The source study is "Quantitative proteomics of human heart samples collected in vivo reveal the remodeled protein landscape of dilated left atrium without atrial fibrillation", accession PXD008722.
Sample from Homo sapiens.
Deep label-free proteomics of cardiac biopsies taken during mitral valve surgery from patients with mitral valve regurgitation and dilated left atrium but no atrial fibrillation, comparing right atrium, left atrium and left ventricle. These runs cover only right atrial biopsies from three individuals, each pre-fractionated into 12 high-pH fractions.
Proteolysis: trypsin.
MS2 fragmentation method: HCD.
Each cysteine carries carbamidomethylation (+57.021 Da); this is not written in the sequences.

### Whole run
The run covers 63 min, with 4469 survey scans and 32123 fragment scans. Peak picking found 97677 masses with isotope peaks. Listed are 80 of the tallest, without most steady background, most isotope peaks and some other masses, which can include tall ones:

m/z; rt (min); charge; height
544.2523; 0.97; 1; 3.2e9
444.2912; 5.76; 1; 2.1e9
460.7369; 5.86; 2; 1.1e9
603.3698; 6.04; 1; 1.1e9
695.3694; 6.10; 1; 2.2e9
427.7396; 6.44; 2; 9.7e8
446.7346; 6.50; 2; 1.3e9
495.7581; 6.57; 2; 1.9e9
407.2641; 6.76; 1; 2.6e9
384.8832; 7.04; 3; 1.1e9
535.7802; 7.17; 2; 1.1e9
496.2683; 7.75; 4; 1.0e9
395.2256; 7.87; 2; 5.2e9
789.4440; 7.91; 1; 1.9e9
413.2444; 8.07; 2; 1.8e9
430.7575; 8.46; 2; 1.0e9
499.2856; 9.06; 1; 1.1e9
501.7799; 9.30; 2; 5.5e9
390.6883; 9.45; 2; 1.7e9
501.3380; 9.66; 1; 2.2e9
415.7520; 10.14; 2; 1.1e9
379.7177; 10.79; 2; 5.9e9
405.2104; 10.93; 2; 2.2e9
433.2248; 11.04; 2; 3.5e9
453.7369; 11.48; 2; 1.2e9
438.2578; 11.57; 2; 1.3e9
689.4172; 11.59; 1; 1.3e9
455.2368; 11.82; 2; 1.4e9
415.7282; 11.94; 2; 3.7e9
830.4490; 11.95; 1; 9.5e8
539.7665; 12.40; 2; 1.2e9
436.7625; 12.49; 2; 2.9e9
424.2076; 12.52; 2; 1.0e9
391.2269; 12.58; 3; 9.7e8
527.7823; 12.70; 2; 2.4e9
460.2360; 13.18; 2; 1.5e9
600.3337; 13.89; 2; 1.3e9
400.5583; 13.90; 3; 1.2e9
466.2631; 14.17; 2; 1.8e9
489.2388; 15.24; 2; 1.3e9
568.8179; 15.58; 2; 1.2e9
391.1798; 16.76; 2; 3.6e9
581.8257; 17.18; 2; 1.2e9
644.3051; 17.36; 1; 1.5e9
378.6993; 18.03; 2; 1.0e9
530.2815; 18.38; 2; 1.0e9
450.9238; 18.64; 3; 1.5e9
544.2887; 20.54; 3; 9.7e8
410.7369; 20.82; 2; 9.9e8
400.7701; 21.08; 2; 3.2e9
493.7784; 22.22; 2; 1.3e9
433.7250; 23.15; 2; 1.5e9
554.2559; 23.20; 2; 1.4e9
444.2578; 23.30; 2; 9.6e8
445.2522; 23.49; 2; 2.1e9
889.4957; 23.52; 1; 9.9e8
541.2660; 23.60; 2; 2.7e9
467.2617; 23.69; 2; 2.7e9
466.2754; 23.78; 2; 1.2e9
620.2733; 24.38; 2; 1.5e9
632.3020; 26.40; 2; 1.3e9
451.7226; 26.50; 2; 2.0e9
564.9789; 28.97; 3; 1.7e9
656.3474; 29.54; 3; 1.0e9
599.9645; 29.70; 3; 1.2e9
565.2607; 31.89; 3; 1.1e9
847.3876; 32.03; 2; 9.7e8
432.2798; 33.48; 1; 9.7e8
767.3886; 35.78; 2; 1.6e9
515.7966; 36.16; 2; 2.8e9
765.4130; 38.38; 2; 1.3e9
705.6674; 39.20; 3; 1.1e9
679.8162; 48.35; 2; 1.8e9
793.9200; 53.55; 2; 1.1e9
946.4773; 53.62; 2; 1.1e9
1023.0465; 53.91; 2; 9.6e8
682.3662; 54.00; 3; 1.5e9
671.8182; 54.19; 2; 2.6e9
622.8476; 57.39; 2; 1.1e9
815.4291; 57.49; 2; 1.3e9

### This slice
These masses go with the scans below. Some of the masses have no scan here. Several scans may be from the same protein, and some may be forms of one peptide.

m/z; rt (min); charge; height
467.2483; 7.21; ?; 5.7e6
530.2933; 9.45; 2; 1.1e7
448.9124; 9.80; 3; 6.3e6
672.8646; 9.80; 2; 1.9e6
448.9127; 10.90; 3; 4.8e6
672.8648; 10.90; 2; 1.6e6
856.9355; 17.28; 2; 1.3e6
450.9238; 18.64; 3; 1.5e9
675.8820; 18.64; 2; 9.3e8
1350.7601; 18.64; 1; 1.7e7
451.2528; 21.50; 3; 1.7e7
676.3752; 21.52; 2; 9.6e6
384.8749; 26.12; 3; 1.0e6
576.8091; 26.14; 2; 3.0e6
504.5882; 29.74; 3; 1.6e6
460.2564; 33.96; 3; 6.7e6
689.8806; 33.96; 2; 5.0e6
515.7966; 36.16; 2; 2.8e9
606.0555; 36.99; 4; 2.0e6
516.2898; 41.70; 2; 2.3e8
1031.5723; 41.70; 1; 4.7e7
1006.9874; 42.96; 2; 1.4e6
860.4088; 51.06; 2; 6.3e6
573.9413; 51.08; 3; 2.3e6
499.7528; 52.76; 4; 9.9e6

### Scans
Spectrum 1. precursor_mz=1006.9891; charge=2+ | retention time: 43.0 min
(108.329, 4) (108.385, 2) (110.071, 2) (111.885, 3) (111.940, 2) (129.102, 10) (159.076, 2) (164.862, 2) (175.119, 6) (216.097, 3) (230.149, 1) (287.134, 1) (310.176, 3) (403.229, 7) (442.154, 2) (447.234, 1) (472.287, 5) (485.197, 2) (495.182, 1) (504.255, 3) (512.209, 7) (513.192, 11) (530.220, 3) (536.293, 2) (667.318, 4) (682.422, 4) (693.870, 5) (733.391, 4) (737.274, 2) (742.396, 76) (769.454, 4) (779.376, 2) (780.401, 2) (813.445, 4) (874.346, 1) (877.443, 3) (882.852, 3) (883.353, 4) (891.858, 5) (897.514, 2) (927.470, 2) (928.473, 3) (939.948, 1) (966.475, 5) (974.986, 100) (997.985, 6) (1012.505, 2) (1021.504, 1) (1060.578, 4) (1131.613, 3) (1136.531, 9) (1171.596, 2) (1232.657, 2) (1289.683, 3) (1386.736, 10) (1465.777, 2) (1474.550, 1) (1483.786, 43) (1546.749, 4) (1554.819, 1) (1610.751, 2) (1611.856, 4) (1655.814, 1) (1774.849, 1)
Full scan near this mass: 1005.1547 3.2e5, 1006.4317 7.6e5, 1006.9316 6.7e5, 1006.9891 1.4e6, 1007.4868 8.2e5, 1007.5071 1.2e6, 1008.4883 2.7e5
Ranking:
- HRLQ(+0.98)NEIEDLM(+15.99)VDVER	60%
From: Myosin-6 (MYH6, P13533) (or a close relative), if the peptide is right
Peak annotations:
ion	m/z
immonium H	110.07
y1	175.12
y2-NH3	287.13
y3	403.23
b4	536.29
b6	779.38
y7-CH4SO	813.45
y7	877.44
y8-CH4SO	928.47
precursor-CH4SO²⁺	974.99
precursor-H2O²⁺	997.99
b8	1021.50
b9	1136.53
b13-CH4SO	1546.75
b13	1610.75
y14-CH4SO	1655.81
b15-CH4SO	1774.85

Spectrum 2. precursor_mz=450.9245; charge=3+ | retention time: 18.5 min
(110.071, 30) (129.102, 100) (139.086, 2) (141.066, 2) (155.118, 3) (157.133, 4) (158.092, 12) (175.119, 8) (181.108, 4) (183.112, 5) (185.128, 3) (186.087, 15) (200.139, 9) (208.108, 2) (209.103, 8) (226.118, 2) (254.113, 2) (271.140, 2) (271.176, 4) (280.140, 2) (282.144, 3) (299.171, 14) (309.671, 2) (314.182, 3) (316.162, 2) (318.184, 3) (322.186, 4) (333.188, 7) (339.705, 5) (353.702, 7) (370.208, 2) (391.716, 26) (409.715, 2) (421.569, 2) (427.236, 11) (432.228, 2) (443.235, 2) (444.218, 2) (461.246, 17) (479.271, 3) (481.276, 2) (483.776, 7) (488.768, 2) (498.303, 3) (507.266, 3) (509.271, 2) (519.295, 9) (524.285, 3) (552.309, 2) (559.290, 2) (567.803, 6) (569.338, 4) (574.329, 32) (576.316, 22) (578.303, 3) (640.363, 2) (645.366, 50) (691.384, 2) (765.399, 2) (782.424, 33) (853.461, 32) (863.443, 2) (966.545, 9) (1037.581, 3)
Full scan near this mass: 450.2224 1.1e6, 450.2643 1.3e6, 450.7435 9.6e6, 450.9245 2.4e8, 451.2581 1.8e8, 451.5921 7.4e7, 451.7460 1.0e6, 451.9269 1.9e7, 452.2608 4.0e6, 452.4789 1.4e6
Ranking:
- AKNALAHALQSAR	99%
From: Myosin-6 (MYH6, P13533) (or a close relative)
Peak annotations:
ion	m/z
immonium H	110.07
internal AL-CO	157.13
y1-NH3	158.09
y1	175.12
internal AH-CO	181.11
b2-NH3	183.11
internal AL	185.13
internal NA	186.09
b2	200.14
internal AH	209.10
internal AHA	280.14
internal NAL	299.17
b3	314.18
y3-NH3	316.16
internal LAH	322.19
y3	333.19
b7²⁺	353.70
internal NALA	370.21
y7²⁺	391.72
y8²⁺	427.24
y4-H2O	443.24
y4-NH3	444.22
y4	461.25
b5-NH3	481.28
y9²⁺	483.78
b5	498.30
y10²⁺	519.30
b6-NH3	552.31
y11-NH3²⁺	567.80
b6	569.34
y5	574.33
y11²⁺	576.32
y12²⁺	640.36
y6	645.37
y7-NH3	765.40
y7	782.42
y8	853.46
y9	966.55
y10	1037.58

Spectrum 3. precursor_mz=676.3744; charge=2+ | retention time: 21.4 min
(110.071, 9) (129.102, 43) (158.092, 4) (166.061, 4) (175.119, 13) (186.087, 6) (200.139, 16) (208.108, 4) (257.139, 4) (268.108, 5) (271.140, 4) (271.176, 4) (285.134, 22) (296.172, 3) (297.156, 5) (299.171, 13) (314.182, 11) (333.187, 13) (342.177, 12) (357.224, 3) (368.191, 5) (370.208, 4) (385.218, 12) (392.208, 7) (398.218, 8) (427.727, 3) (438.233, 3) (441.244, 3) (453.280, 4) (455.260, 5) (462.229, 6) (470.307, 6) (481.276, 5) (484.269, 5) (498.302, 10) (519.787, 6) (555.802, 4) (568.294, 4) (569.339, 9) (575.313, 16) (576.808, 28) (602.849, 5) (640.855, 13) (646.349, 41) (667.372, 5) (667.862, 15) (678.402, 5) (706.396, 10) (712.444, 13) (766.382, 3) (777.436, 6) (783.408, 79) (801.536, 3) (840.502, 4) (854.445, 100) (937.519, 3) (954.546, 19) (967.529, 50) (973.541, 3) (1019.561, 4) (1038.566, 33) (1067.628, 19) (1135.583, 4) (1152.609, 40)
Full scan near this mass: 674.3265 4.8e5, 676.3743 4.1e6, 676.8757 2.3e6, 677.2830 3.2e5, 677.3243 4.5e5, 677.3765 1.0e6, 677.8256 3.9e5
Compared with scan 2, this peptide measures about 0.98 Da heavier. The peaks in common include that scan's b2, b3, b5, b6, y1 and y3. Moved by the same mass, divided by the ion's charge: scan 2's y4 to 462.23, y5 to 575.31, y6 to 646.35, y7 to 783.41, y7²⁺ to 392.21.
Ranking:
- AKNALAHALQ(+0.98)SAR	99%
From: Myosin-6 (MYH6, P13533) (or a close relative)
Peak annotations:
ion	m/z
immonium H	110.07
y1-NH3	158.09
y1	175.12
internal NA	186.09
b2	200.14
b3-H2O	296.17
b3-NH3	297.16
internal NAL	299.17
b3	314.18
y3	333.19
a4	357.22
b4-NH3	368.19
internal NALA	370.21
b4	385.22
y7²⁺	392.21
y8²⁺	427.73
y4	462.23
a5	470.31
b5-NH3	481.28
y9²⁺	484.27
b5	498.30
y10²⁺	519.79
y11-NH3²⁺	568.29
b6	569.34
y5	575.31
y11²⁺	576.81
y12²⁺	640.86
y6	646.35
precursor-H2O²⁺	667.37
precursor-NH3²⁺	667.86
a7	678.40
b7	706.40
y7-NH3	766.38
b8	777.44
y7	783.41
y8	854.45
y9	967.53
b10	1019.56
y10	1038.57
y11-NH3	1135.58
y11	1152.61

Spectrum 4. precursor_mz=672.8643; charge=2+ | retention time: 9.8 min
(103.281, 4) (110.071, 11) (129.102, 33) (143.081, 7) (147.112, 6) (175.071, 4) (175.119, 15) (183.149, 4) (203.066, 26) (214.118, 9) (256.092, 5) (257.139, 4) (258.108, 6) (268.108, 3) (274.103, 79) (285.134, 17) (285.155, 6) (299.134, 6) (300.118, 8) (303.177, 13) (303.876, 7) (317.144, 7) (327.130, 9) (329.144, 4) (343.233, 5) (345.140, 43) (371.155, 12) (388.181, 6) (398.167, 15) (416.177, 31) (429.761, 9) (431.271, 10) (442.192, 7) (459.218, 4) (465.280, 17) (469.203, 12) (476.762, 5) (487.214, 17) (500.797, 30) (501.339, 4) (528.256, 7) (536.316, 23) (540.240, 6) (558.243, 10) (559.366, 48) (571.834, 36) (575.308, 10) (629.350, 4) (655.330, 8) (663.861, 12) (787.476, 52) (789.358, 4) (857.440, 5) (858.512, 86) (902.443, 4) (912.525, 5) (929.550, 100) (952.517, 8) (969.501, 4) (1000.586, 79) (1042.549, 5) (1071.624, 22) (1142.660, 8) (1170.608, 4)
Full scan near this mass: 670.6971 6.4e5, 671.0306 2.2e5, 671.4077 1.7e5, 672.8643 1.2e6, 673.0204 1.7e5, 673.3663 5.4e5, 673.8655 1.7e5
Ranking:
- SN(+0.98)AAAAALDKKQR	99%
From: Myosin-6 (MYH6, P13533) (or a close relative)
Peak annotations:
ion	m/z
internal AA	143.08
a2	175.07
y1	175.12
b2	203.07
internal AAA	214.12
b3-H2O	256.09
internal N(+0.98)AA	258.11
b3	274.10
internal AAAA	285.16
y2	303.18
a4	317.14
b4-H2O	327.13
internal N(+0.98)AAA	329.14
b4	345.14
a5	388.18
b5-H2O	398.17
b5	416.18
y7²⁺	429.76
y3	431.27
a6	459.22
y8²⁺	465.28
b6-H2O	469.20
b6	487.21
y9²⁺	500.80
y10²⁺	536.32
b7-H2O	540.24
y4	559.37
y11²⁺	571.83
y12²⁺	629.35
precursor-H2O²⁺	663.86
y6	787.48
y7	858.51
y8-NH3	912.53
y8	929.55
y9	1000.59
b11	1042.55
y10	1071.62
y11	1142.66
b12	1170.61

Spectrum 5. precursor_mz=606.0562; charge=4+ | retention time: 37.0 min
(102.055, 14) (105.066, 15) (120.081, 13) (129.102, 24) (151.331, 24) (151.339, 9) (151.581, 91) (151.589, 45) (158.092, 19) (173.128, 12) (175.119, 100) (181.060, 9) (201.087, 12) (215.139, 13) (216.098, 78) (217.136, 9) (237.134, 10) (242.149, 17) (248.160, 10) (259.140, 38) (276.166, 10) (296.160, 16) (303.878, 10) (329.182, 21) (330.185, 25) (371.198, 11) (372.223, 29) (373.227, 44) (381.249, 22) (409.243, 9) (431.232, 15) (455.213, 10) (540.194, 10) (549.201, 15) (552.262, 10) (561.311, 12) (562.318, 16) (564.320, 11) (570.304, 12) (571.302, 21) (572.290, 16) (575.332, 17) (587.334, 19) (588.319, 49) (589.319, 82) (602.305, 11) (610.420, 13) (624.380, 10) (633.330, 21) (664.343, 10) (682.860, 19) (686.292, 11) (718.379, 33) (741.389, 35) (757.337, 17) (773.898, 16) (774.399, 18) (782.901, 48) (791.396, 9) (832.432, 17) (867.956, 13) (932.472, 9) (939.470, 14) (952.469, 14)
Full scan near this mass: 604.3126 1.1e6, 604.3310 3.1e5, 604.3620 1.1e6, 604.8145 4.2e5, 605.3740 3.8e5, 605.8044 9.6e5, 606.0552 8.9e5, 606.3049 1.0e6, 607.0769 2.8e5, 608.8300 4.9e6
Ranking:
- LQDAEEAVEAVNAKCSSLEKTK selected as M+1	90%
From: Myosin-6 (MYH6, P13533)
Peak annotations:
ion	m/z
immonium E	102.06
y1-H2O	129.10
b2	242.15
y2	248.16
a3	329.18
y11²⁺	633.33
y12²⁺	682.86
b6	686.29
y13²⁺	718.38
b7	757.34
y14-H2O²⁺	773.90
y14-NH3²⁺	774.40
y14²⁺	782.90
y15²⁺	832.43
y16²⁺	867.96
y17²⁺	932.47
y8	952.47

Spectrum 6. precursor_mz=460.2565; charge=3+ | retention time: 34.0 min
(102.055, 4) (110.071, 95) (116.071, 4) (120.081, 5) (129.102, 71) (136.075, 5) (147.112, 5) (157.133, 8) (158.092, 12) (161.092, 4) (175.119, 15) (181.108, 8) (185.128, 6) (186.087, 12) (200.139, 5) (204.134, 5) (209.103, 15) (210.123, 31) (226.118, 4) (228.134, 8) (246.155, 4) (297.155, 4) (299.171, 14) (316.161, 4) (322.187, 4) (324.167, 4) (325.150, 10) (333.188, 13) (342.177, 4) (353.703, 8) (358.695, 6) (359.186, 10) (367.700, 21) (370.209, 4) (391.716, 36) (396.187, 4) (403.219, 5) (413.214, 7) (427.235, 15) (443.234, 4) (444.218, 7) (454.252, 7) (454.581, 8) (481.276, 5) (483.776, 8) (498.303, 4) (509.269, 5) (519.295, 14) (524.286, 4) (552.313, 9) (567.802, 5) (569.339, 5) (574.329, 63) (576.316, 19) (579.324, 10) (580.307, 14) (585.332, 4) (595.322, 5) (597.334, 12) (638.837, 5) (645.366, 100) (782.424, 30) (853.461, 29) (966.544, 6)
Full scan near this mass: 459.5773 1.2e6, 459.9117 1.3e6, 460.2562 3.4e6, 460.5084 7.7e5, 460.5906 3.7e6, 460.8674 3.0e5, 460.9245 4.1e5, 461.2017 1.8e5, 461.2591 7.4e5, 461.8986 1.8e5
Compared with scan 2, this peptide measures about 28.00 Da heavier. Shared peaks include that scan's y7, y7²⁺, y8, y8²⁺, y9, y9²⁺, y10²⁺ and y11²⁺. Shifted by that mass, divided by the ion's charge: scan 2's b2 to 228.13, b3 to 342.18, b6 to 597.33, b7²⁺ to 367.70.
Ranking:
- (+27.99)-AKNALAHALQSAR	85%
From: Myosin-6 (MYH6, P13533) (or a close relative)
Peak annotations:
ion	m/z
immonium H	110.07
internal AL-CO	157.13
y1-NH3	158.09
y1	175.12
internal AH-CO	181.11
internal AL	185.13
internal NA	186.09
a2	200.14
internal AH	209.10
b2-H2O	210.12
b2	228.13
y2	246.16
b6²⁺	299.17
y3-NH3	316.16
internal LAH	322.19
b3-H2O	324.17
b3-NH3	325.15
y3	333.19
b3	342.18
b7-H2O²⁺	358.70
b7-NH3²⁺	359.19
b7²⁺	367.70
internal NALA	370.21
y7²⁺	391.72
b4-NH3	396.19
b8²⁺	403.22
b4	413.21
y8²⁺	427.24
y4-H2O	443.23
y4-NH3	444.22
precursor-H2O³⁺	454.25
precursor-NH3³⁺	454.58
y9²⁺	483.78
b5-NH3	509.27
y10²⁺	519.30
y11-NH3²⁺	567.80
a6	569.34
y5	574.33
y11²⁺	576.32
b6-H2O	579.32
b6-NH3	580.31
b6	597.33
y6	645.37
y7	782.42
y8	853.46
y9	966.54

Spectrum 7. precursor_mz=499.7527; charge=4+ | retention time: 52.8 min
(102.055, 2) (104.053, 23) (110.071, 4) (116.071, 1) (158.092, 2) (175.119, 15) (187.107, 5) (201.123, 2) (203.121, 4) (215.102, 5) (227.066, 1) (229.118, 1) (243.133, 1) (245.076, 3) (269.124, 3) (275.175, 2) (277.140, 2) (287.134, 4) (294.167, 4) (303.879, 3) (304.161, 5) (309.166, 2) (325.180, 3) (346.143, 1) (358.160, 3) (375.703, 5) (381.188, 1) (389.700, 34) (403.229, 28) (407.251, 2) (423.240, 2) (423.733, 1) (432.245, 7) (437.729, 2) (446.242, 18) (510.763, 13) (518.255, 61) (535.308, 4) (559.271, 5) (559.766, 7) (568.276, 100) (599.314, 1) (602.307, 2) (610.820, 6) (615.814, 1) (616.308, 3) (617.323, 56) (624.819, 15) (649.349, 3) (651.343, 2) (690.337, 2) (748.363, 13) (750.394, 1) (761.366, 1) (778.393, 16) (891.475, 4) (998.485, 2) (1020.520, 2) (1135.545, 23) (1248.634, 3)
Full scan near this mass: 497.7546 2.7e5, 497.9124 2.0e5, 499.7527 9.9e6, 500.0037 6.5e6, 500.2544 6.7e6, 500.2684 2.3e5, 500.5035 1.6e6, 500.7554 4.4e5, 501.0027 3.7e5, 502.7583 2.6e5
Ranking:
- HRLQNEIEDLMVDVER	99%
From: Myosin-6 (MYH6, P13533) (or a close relative)
Peak annotations:
ion	m/z
immonium E	102.06
immonium M	104.05
immonium H	110.07
y1-NH3	158.09
y1	175.12
internal VD-CO	187.11
internal DL-CO	201.12
internal VD	215.10
internal ED-H2O	227.07
internal DL	229.12
internal EI	243.13
internal ED	245.08
b2-NH3	277.14
y2-NH3	287.13
b2	294.17
y2	304.16
y5²⁺	309.17
b5²⁺	325.18
internal MVD	346.14
internal IED	358.16
b6-NH3²⁺	381.19
b6²⁺	389.70
y3	403.23
b3	407.25
b7-NH3²⁺	437.73
b7²⁺	446.24
b8²⁺	510.76
y4	518.26
b4	535.31
b9-H2O²⁺	559.27
b9-NH3²⁺	559.77
b9²⁺	568.28
y5-H2O	599.31
b10-H2O²⁺	615.81
b10-NH3²⁺	616.31
y5	617.32
b10²⁺	624.82
b5	649.35
b11²⁺	690.34
y6	748.36
a6	750.39
b6-NH3	761.37
b6	778.39
b7	891.48
b8	1020.52
b9	1135.55
b10	1248.63

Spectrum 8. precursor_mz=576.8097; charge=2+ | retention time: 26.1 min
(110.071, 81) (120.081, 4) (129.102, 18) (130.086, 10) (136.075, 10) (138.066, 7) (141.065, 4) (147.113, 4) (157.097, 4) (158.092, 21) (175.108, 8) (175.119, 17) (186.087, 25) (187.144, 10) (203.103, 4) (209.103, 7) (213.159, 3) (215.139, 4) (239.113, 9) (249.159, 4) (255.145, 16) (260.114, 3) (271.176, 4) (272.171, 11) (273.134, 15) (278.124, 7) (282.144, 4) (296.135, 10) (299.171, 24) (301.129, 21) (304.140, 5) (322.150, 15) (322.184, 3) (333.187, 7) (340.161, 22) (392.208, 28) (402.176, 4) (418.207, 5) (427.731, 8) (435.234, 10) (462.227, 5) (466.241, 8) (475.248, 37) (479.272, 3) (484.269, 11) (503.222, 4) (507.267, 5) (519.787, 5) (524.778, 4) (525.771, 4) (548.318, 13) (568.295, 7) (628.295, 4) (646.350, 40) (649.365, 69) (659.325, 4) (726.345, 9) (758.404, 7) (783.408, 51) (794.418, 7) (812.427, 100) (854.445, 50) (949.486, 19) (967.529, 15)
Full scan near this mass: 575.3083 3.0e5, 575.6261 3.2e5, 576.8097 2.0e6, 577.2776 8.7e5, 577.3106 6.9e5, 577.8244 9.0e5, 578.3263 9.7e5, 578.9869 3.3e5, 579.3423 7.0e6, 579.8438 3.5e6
Compared with scan 3, the neutral mass is about 199.13 Da lighter. Shared peaks include scan 3's y6, y7, y7²⁺, y8, y8²⁺, y9, y9²⁺ and y10²⁺. Moved by the same mass: that scan's b4 to 186.09 (b2 here), b5 to 299.17 (b3 here), b7 to 507.27 (b5 here).
Ranking:
- NALAHALQ(+0.98)SAR	99%
From: Myosin-6 (MYH6, P13533) (or a close relative)
Peak annotations:
ion	m/z
immonium H	110.07
a2	158.09
y1	175.12
b2	186.09
internal AH	209.10
a3	271.18
b3-NH3	282.14
b3	299.17
internal LAH	322.18
y3	333.19
y7²⁺	392.21
y8²⁺	427.73
y4	462.23
a5	479.27
y9²⁺	484.27
b5	507.27
y10²⁺	519.79
precursor-NH3²⁺	568.30
y6	646.35
y7	783.41
y8	854.45
y9	967.53

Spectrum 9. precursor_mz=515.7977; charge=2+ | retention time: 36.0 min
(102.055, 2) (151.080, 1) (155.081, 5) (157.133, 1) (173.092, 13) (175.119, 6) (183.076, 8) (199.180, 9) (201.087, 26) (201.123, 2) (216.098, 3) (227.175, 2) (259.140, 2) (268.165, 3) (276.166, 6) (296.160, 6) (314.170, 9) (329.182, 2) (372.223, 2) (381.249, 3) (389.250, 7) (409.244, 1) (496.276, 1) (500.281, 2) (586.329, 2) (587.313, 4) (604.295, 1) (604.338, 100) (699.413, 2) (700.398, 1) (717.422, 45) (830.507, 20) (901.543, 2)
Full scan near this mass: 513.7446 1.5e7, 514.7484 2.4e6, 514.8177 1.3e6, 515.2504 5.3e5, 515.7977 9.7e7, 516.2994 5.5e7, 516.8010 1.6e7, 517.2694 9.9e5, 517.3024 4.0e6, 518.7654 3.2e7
Ranking:
- EALISQLTR	99%
From: Myosin-6 (MYH6, P13533) (or a close relative)
Peak annotations:
ion	m/z
a1	102.06
a2	173.09
y1	175.12
b2-H2O	183.08
internal LI-CO	199.18
b2	201.09
internal IS	201.12
internal SQ	216.10
internal LI	227.18
y2-NH3	259.14
y2	276.17
b3-H2O	296.16
b3	314.17
internal ISQ	329.18
y3-NH3	372.22
y3	389.25
b4-H2O	409.24
b5-H2O	496.28
y4-NH3	500.28
y5-H2O	586.33
y5-NH3	587.31
y5	604.34
y6-H2O	699.41
y6-NH3	700.40
y6	717.42
y7	830.51
y8	901.54

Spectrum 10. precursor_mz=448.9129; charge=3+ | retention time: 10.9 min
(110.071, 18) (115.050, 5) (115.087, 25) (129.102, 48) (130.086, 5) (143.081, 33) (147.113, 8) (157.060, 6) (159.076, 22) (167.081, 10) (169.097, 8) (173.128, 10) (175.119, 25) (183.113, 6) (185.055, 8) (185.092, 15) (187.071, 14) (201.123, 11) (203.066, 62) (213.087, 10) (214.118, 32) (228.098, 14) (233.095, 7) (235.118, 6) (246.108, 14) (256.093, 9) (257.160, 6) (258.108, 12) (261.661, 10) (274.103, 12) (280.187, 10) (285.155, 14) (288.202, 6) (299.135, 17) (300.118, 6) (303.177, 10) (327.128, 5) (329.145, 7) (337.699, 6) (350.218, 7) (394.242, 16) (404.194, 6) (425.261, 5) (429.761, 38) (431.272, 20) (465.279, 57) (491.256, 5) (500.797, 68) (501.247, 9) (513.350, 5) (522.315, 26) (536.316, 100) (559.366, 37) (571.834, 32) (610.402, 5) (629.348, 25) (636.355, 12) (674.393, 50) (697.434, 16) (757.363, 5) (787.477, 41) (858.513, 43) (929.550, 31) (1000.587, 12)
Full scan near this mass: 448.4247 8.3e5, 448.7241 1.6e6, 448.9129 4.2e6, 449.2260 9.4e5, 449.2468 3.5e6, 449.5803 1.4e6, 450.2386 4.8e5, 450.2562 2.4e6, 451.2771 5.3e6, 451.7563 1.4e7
The same neutral mass as scan 4, at another charge. Recurring here: scan 4's y7²⁺, y8, y8²⁺, y9, y9²⁺, y10²⁺, y11²⁺ and y12²⁺.
Ranking:
- SN(+0.98)AAAAALDKKQR	99%
From: Myosin-6 (MYH6, P13533) (or a close relative)
Peak annotations:
ion	m/z
internal AA-CO	115.09
internal AA	143.08
internal N(+0.98)A-CO	159.08
y1	175.12
b2-H2O	185.06
internal N(+0.98)A	187.07
b2	203.07
internal AAA	214.12
a3	246.11
b3-H2O	256.09
internal KQ	257.16
internal N(+0.98)AA	258.11
b3	274.10
y4²⁺	280.19
internal AAAA	285.16
y2	303.18
b4-H2O	327.13
internal N(+0.98)AAA	329.15
y5²⁺	337.70
y6²⁺	394.24
y7²⁺	429.76
y3	431.27
y8²⁺	465.28
y9²⁺	500.80
y10²⁺	536.32
y4	559.37
y11²⁺	571.83
y12²⁺	629.35
y5	674.39
y6	787.48
y7	858.51
y8	929.55
y9	1000.59

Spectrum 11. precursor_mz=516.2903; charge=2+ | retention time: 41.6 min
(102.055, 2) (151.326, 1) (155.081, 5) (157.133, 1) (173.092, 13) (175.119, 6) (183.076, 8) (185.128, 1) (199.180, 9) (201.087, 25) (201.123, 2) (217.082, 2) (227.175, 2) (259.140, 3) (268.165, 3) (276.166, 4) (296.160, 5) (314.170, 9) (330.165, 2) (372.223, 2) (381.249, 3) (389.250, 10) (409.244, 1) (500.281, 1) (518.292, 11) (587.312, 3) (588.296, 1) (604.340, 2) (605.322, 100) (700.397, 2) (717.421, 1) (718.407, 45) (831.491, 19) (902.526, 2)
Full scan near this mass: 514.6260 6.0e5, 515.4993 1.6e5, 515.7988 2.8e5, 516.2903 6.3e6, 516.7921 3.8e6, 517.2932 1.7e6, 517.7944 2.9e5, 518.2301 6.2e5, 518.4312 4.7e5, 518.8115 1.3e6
Compared with scan 9, this peptide measures about 0.99 Da heavier. Recurring here: that scan's b2, b3, y1, y2 and y3. Moved by the same mass: scan 9's y5 to 605.32, y6 to 718.41, y7 to 831.49, y8 to 902.53.
Ranking:
- EALISQ(+0.98)LTR	99%
From: Myosin-6 (MYH6, P13533) (or a close relative)
Peak annotations:
ion	m/z
a1	102.06
internal AL-CO	157.13
a2	173.09
y1	175.12
b2-H2O	183.08
internal AL	185.13
internal LI-CO	199.18
b2	201.09
internal IS	201.12
internal SQ(+0.98)	217.08
internal LI	227.18
y2-NH3	259.14
y2	276.17
b3-H2O	296.16
b3	314.17
internal ISQ(+0.98)	330.17
y3-NH3	372.22
y3	389.25
b4-H2O	409.24
y4-H2O	500.28
y4	518.29
y5-H2O	587.31
y5-NH3	588.30
y5	605.32
y6-H2O	700.40
y6	718.41
y7	831.49
y8	902.53

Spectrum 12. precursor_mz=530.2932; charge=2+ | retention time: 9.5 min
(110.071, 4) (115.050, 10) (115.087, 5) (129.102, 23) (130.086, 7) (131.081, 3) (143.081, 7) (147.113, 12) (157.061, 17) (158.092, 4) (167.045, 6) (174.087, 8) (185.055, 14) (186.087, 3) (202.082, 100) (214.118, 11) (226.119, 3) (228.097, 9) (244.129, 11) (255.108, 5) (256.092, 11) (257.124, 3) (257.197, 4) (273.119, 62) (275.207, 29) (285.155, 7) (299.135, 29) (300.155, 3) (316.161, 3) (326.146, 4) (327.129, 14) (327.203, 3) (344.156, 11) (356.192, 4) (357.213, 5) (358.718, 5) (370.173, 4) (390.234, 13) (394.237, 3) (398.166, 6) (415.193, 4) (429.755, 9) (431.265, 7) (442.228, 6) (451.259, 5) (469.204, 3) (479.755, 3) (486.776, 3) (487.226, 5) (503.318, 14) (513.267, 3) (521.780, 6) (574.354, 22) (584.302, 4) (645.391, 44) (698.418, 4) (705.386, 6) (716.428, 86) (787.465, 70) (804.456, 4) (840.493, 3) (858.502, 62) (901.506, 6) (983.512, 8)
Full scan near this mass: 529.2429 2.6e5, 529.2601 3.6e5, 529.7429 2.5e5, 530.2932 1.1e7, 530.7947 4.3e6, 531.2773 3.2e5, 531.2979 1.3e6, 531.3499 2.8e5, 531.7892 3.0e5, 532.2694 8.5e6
Ranking:
- SNAAAAALDKK	99%
From: Myosin-6 (MYH6, P13533) (or a close relative)
Peak annotations:
ion	m/z
internal AA-CO	115.09
y1-H2O	129.10
y1-NH3	130.09
internal AA	143.08
y1	147.11
internal NA-CO	158.09
a2	174.09
b2-NH3	185.06
internal NA	186.09
b2	202.08
internal AAA	214.12
internal DK	244.13
b3-H2O	255.11
b3-NH3	256.09
internal NAA	257.12
y2-H2O	257.20
b3	273.12
y2	275.21
internal AAAA	285.16
internal ALD	300.16
a4	316.16
b4-H2O	326.15
b4-NH3	327.13
internal AAAL	327.20
b4	344.16
internal LDK	357.21
y7²⁺	358.72
y3	390.23
y8²⁺	394.24
b5-NH3	398.17
b5	415.19
y9²⁺	429.76
b6-NH3	469.20
y10²⁺	486.78
y4	503.32
precursor-NH3²⁺	521.78
y5	574.35
y6	645.39
y7-H2O	698.42
y7	716.43
y8	787.47
y9-H2O	840.49
y9	858.50

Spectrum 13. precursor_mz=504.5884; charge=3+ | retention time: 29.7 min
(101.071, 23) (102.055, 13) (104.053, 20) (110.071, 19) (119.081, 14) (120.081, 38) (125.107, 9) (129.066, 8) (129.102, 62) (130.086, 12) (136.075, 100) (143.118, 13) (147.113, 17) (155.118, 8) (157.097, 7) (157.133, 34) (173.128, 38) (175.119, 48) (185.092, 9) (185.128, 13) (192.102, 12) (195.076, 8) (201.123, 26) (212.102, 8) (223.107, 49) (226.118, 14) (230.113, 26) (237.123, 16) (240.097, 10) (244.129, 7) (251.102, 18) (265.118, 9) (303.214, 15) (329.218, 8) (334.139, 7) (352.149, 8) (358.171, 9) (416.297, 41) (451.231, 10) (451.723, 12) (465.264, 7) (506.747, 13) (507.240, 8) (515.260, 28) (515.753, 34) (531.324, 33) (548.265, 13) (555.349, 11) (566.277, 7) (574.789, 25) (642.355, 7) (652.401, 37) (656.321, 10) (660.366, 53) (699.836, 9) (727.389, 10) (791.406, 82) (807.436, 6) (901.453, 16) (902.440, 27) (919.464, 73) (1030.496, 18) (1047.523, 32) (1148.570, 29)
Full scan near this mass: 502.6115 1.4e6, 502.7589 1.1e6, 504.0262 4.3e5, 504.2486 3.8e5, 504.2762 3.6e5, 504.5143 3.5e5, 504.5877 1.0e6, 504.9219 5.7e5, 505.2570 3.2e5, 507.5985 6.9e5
Ranking:
- LSYTQQMEDLKR	99%
From: Myosin-6 (MYH6, P13533)
Peak annotations:
ion	m/z
immonium Q	101.07
immonium E	102.06
immonium M	104.05
immonium Y	136.08
a2	173.13
y1	175.12
b2	201.12
internal TQ-H2O	212.10
internal SY-CO	223.11
internal TQ	230.11
internal YT-CO	237.12
internal SY	251.10
internal YT	265.12
y2	303.21
internal SYT-H2O	334.14
internal SYT	352.15
internal TQQ	358.17
y3	416.30
y7-H2O²⁺	451.23
y7-NH3²⁺	451.72
y8-H2O²⁺	515.26
y8-NH3²⁺	515.75
y4	531.32
y9-NH3²⁺	566.28
y9²⁺	574.79
y5-H2O	642.36
y10²⁺	656.32
y5	660.37
y11²⁺	699.84
y6	791.41
y7-H2O	901.45
y7-NH3	902.44
y7	919.46
y8-NH3	1030.50
y8	1047.52
y9	1148.57

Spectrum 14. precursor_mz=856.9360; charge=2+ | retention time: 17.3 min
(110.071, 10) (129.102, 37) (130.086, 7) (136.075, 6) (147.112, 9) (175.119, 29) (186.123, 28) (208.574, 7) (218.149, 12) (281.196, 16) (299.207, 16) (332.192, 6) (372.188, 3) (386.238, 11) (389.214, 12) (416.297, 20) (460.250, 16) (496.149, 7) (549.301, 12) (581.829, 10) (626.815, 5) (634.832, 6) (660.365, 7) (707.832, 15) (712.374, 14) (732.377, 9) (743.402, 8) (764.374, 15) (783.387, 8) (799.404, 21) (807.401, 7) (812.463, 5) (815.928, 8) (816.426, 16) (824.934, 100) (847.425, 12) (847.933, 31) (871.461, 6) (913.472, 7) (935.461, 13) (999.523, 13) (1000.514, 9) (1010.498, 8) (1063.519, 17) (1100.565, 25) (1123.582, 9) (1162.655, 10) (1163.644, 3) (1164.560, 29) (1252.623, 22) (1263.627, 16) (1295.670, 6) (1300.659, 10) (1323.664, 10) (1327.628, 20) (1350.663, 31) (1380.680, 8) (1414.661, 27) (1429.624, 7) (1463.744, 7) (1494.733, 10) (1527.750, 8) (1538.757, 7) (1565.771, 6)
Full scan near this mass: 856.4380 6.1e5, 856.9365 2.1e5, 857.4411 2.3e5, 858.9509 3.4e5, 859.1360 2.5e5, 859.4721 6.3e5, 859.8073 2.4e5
Relative to scan 13, this peptide measures about 201.11 Da heavier. Recurring here: scan 13's y1, y3 and y5.
Ranking:
- GKLSYTQQM(+15.99)EDLKR	99%
From: Myosin-6 (MYH6, P13533)
Peak annotations:
ion	m/z
immonium Y	136.08
y1	175.12
b2	186.12
b3-H2O	281.20
b3	299.21
b4	386.24
y3	416.30
b5	549.30
y5	660.37
y11²⁺	707.83
y12-CH4SO²⁺	732.38
y6-CH4SO	743.40
y12²⁺	764.37
y6	807.40
precursor-CH4SO²⁺	824.93
precursor-H2O²⁺	847.93
y7-CH4SO	871.46
y7	935.46
y8-CH4SO	999.52
y8	1063.52
y9-CH4SO	1100.57
y9	1164.56
y10-CH4SO	1263.63
y10	1327.63
y11-CH4SO	1350.66
y11	1414.66
y12-CH4SO	1463.74
y12	1527.75
b13	1538.76

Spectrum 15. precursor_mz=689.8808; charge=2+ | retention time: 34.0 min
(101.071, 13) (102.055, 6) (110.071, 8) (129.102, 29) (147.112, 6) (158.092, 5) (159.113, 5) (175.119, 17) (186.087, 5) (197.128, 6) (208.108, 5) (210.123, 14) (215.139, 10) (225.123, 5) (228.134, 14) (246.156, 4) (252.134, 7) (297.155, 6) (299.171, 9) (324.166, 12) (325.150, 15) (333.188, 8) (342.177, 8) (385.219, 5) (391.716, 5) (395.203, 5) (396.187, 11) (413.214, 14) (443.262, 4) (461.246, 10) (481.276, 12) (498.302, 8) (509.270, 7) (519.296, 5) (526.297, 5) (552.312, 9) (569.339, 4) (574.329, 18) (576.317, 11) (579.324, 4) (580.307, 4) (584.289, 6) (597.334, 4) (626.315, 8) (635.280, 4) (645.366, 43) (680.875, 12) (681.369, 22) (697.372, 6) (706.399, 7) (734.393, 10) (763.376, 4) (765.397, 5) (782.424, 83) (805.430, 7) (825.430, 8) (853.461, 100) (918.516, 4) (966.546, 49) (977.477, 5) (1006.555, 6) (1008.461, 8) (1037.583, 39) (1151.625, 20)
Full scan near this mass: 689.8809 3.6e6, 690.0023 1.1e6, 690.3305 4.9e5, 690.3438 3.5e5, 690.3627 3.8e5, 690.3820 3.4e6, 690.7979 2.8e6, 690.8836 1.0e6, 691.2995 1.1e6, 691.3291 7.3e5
The same neutral mass as scan 6, in a different charge state and at about the same time. The peaks in common include scan 6's y5, y6, y7, y7²⁺, y8, y9, y10²⁺ and y11²⁺.
Ranking:
- (+27.99)-AKNALAHALQSAR	80%
- AK(+27.99)NALAHALQSAR	10%
From: Myosin-6 (MYH6, P13533) (or a close relative)
Peak annotations, assuming the first:
ion	m/z
immonium Q	101.07
immonium H	110.07
y1-NH3	158.09
y1	175.12
internal NA	186.09
b2-H2O	210.12
b2	228.13
y2	246.16
b6²⁺	299.17
b3-H2O	324.17
b3-NH3	325.15
y3	333.19
b3	342.18
a4	385.22
y7²⁺	391.72
b4-H2O	395.20
b4-NH3	396.19
b4	413.21
y4	461.25
a5	498.30
b5-NH3	509.27
y10²⁺	519.30
b5	526.30
a6	569.34
y5	574.33
y11²⁺	576.32
b6-H2O	579.32
b6-NH3	580.31
b6	597.33
y6	645.37
precursor-H2O²⁺	680.88
precursor-NH3²⁺	681.37
a7	706.40
b7	734.39
y7-NH3	765.40
y7	782.42
b8	805.43
y8	853.46
b9	918.52
y9	966.55
y10	1037.58
y11	1151.63

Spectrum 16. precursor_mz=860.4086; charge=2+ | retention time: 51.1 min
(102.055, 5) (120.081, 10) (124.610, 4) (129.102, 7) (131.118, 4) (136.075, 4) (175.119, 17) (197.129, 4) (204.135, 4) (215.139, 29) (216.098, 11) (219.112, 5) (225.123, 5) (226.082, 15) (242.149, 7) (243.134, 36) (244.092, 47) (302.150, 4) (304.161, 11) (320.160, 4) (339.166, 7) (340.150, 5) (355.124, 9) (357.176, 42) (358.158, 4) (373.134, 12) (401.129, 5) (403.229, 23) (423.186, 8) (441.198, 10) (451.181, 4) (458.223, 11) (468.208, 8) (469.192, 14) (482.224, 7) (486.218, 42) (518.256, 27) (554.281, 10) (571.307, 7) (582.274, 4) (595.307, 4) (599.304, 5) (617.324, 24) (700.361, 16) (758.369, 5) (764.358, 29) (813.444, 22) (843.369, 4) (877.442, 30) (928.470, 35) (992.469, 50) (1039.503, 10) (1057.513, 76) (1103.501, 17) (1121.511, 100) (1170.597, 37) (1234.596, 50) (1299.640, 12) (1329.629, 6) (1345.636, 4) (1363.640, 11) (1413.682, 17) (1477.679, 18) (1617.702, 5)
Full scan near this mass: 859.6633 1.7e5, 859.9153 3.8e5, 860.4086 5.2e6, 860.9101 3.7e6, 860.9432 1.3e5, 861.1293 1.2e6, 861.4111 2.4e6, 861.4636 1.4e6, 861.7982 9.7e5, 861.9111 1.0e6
Relative to scan 7, the neutral mass is about 276.18 Da lighter. Shared peaks include scan 7's y1, y2, y3, y4 and y5.
Ranking:
- LQ(+0.98)NEIEDLM(+15.99)VDVER	98%
From: Myosin-6 (MYH6, P13533) (or a close relative)
Peak annotations:
ion	m/z
immonium E	102.06
y1	175.12
a2	215.14
internal Q(+0.98)N-CO	216.10
b2-H2O	225.12
b2	243.13
internal Q(+0.98)N	244.09
y2	304.16
b3-H2O	339.17
b3-NH3	340.15
internal Q(+0.98)NE-H2O	355.12
b3	357.18
internal IED	358.16
internal Q(+0.98)NE	373.13
y3	403.23
a4	458.22
b4-H2O	468.21
b4-NH3	469.19
b4	486.22
y4	518.26
a5	571.31
b5-NH3	582.27
b5	599.30
y5	617.32
y6-CH4SO	700.36
y6	764.36
y7-CH4SO	813.44
b7	843.37
y7	877.44
y8-CH4SO	928.47
y8	992.47
y9-CH4SO	1057.51
y9	1121.51
y10-CH4SO	1170.60
y10	1234.60
y11-CH4SO	1299.64
y11-H2O	1345.64
y11	1363.64
y12-CH4SO	1413.68
y12	1477.68

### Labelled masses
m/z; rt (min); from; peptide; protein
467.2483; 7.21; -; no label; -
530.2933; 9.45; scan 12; SNAAAAALDKK; MYH6 (or a close relative)
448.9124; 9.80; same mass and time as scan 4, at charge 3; SN(+0.98)AAAAALDKKQR; MYH6 (or a close relative)
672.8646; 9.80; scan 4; SN(+0.98)AAAAALDKKQR; MYH6 (or a close relative)
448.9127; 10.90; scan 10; SN(+0.98)AAAAALDKKQR; MYH6 (or a close relative)
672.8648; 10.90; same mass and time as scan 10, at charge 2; SN(+0.98)AAAAALDKKQR; MYH6 (or a close relative)
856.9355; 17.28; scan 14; GKLSYTQQM(+15.99)EDLKR; MYH6
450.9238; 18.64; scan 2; AKNALAHALQSAR; MYH6 (or a close relative)
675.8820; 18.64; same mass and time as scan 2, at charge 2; AKNALAHALQSAR; MYH6 (or a close relative)
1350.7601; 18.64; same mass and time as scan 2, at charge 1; AKNALAHALQSAR; MYH6 (or a close relative)
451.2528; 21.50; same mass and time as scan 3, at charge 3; AKNALAHALQ(+0.98)SAR; MYH6 (or a close relative)
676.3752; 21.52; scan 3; AKNALAHALQ(+0.98)SAR; MYH6 (or a close relative)
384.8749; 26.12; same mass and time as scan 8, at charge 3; NALAHALQ(+0.98)SAR; MYH6 (or a close relative)
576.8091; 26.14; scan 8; NALAHALQ(+0.98)SAR; MYH6 (or a close relative)
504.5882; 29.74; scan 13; LSYTQQMEDLKR; MYH6
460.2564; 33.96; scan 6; (+27.99)-AKNALAHALQSAR; MYH6 (or a close relative)
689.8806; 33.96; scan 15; (+27.99)-AKNALAHALQSAR (site uncertain); MYH6 (or a close relative)
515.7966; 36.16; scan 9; EALISQLTR; MYH6 (or a close relative)
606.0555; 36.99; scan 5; LQDAEEAVEAVNAKCSSLEKTK selected as M+1; MYH6
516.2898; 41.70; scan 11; EALISQ(+0.98)LTR; MYH6 (or a close relative)
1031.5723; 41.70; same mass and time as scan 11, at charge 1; EALISQ(+0.98)LTR; MYH6 (or a close relative)
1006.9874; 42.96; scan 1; HRLQ(+0.98)NEIEDLM(+15.99)VDVER (uncertain); MYH6 (or a close relative), if the peptide is right
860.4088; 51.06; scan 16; LQ(+0.98)NEIEDLM(+15.99)VDVER; MYH6 (or a close relative)
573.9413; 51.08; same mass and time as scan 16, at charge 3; LQ(+0.98)NEIEDLM(+15.99)VDVER; MYH6 (or a close relative)
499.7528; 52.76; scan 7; HRLQNEIEDLMVDVER; MYH6 (or a close relative)

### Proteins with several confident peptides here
- Scans 2, 3, 4, 5, 6, 7, 8, 9, 10, 11, 12, 13, 14, 15 and 16: 10 peptides of Myosin-6 (MYH6, P13533). These scans cover residues 1297-1319, 1327-1339 and 1399-1449 of its 1939 residues. 7 of the peptides could also come from a close relative. Scan 1 may belong here too.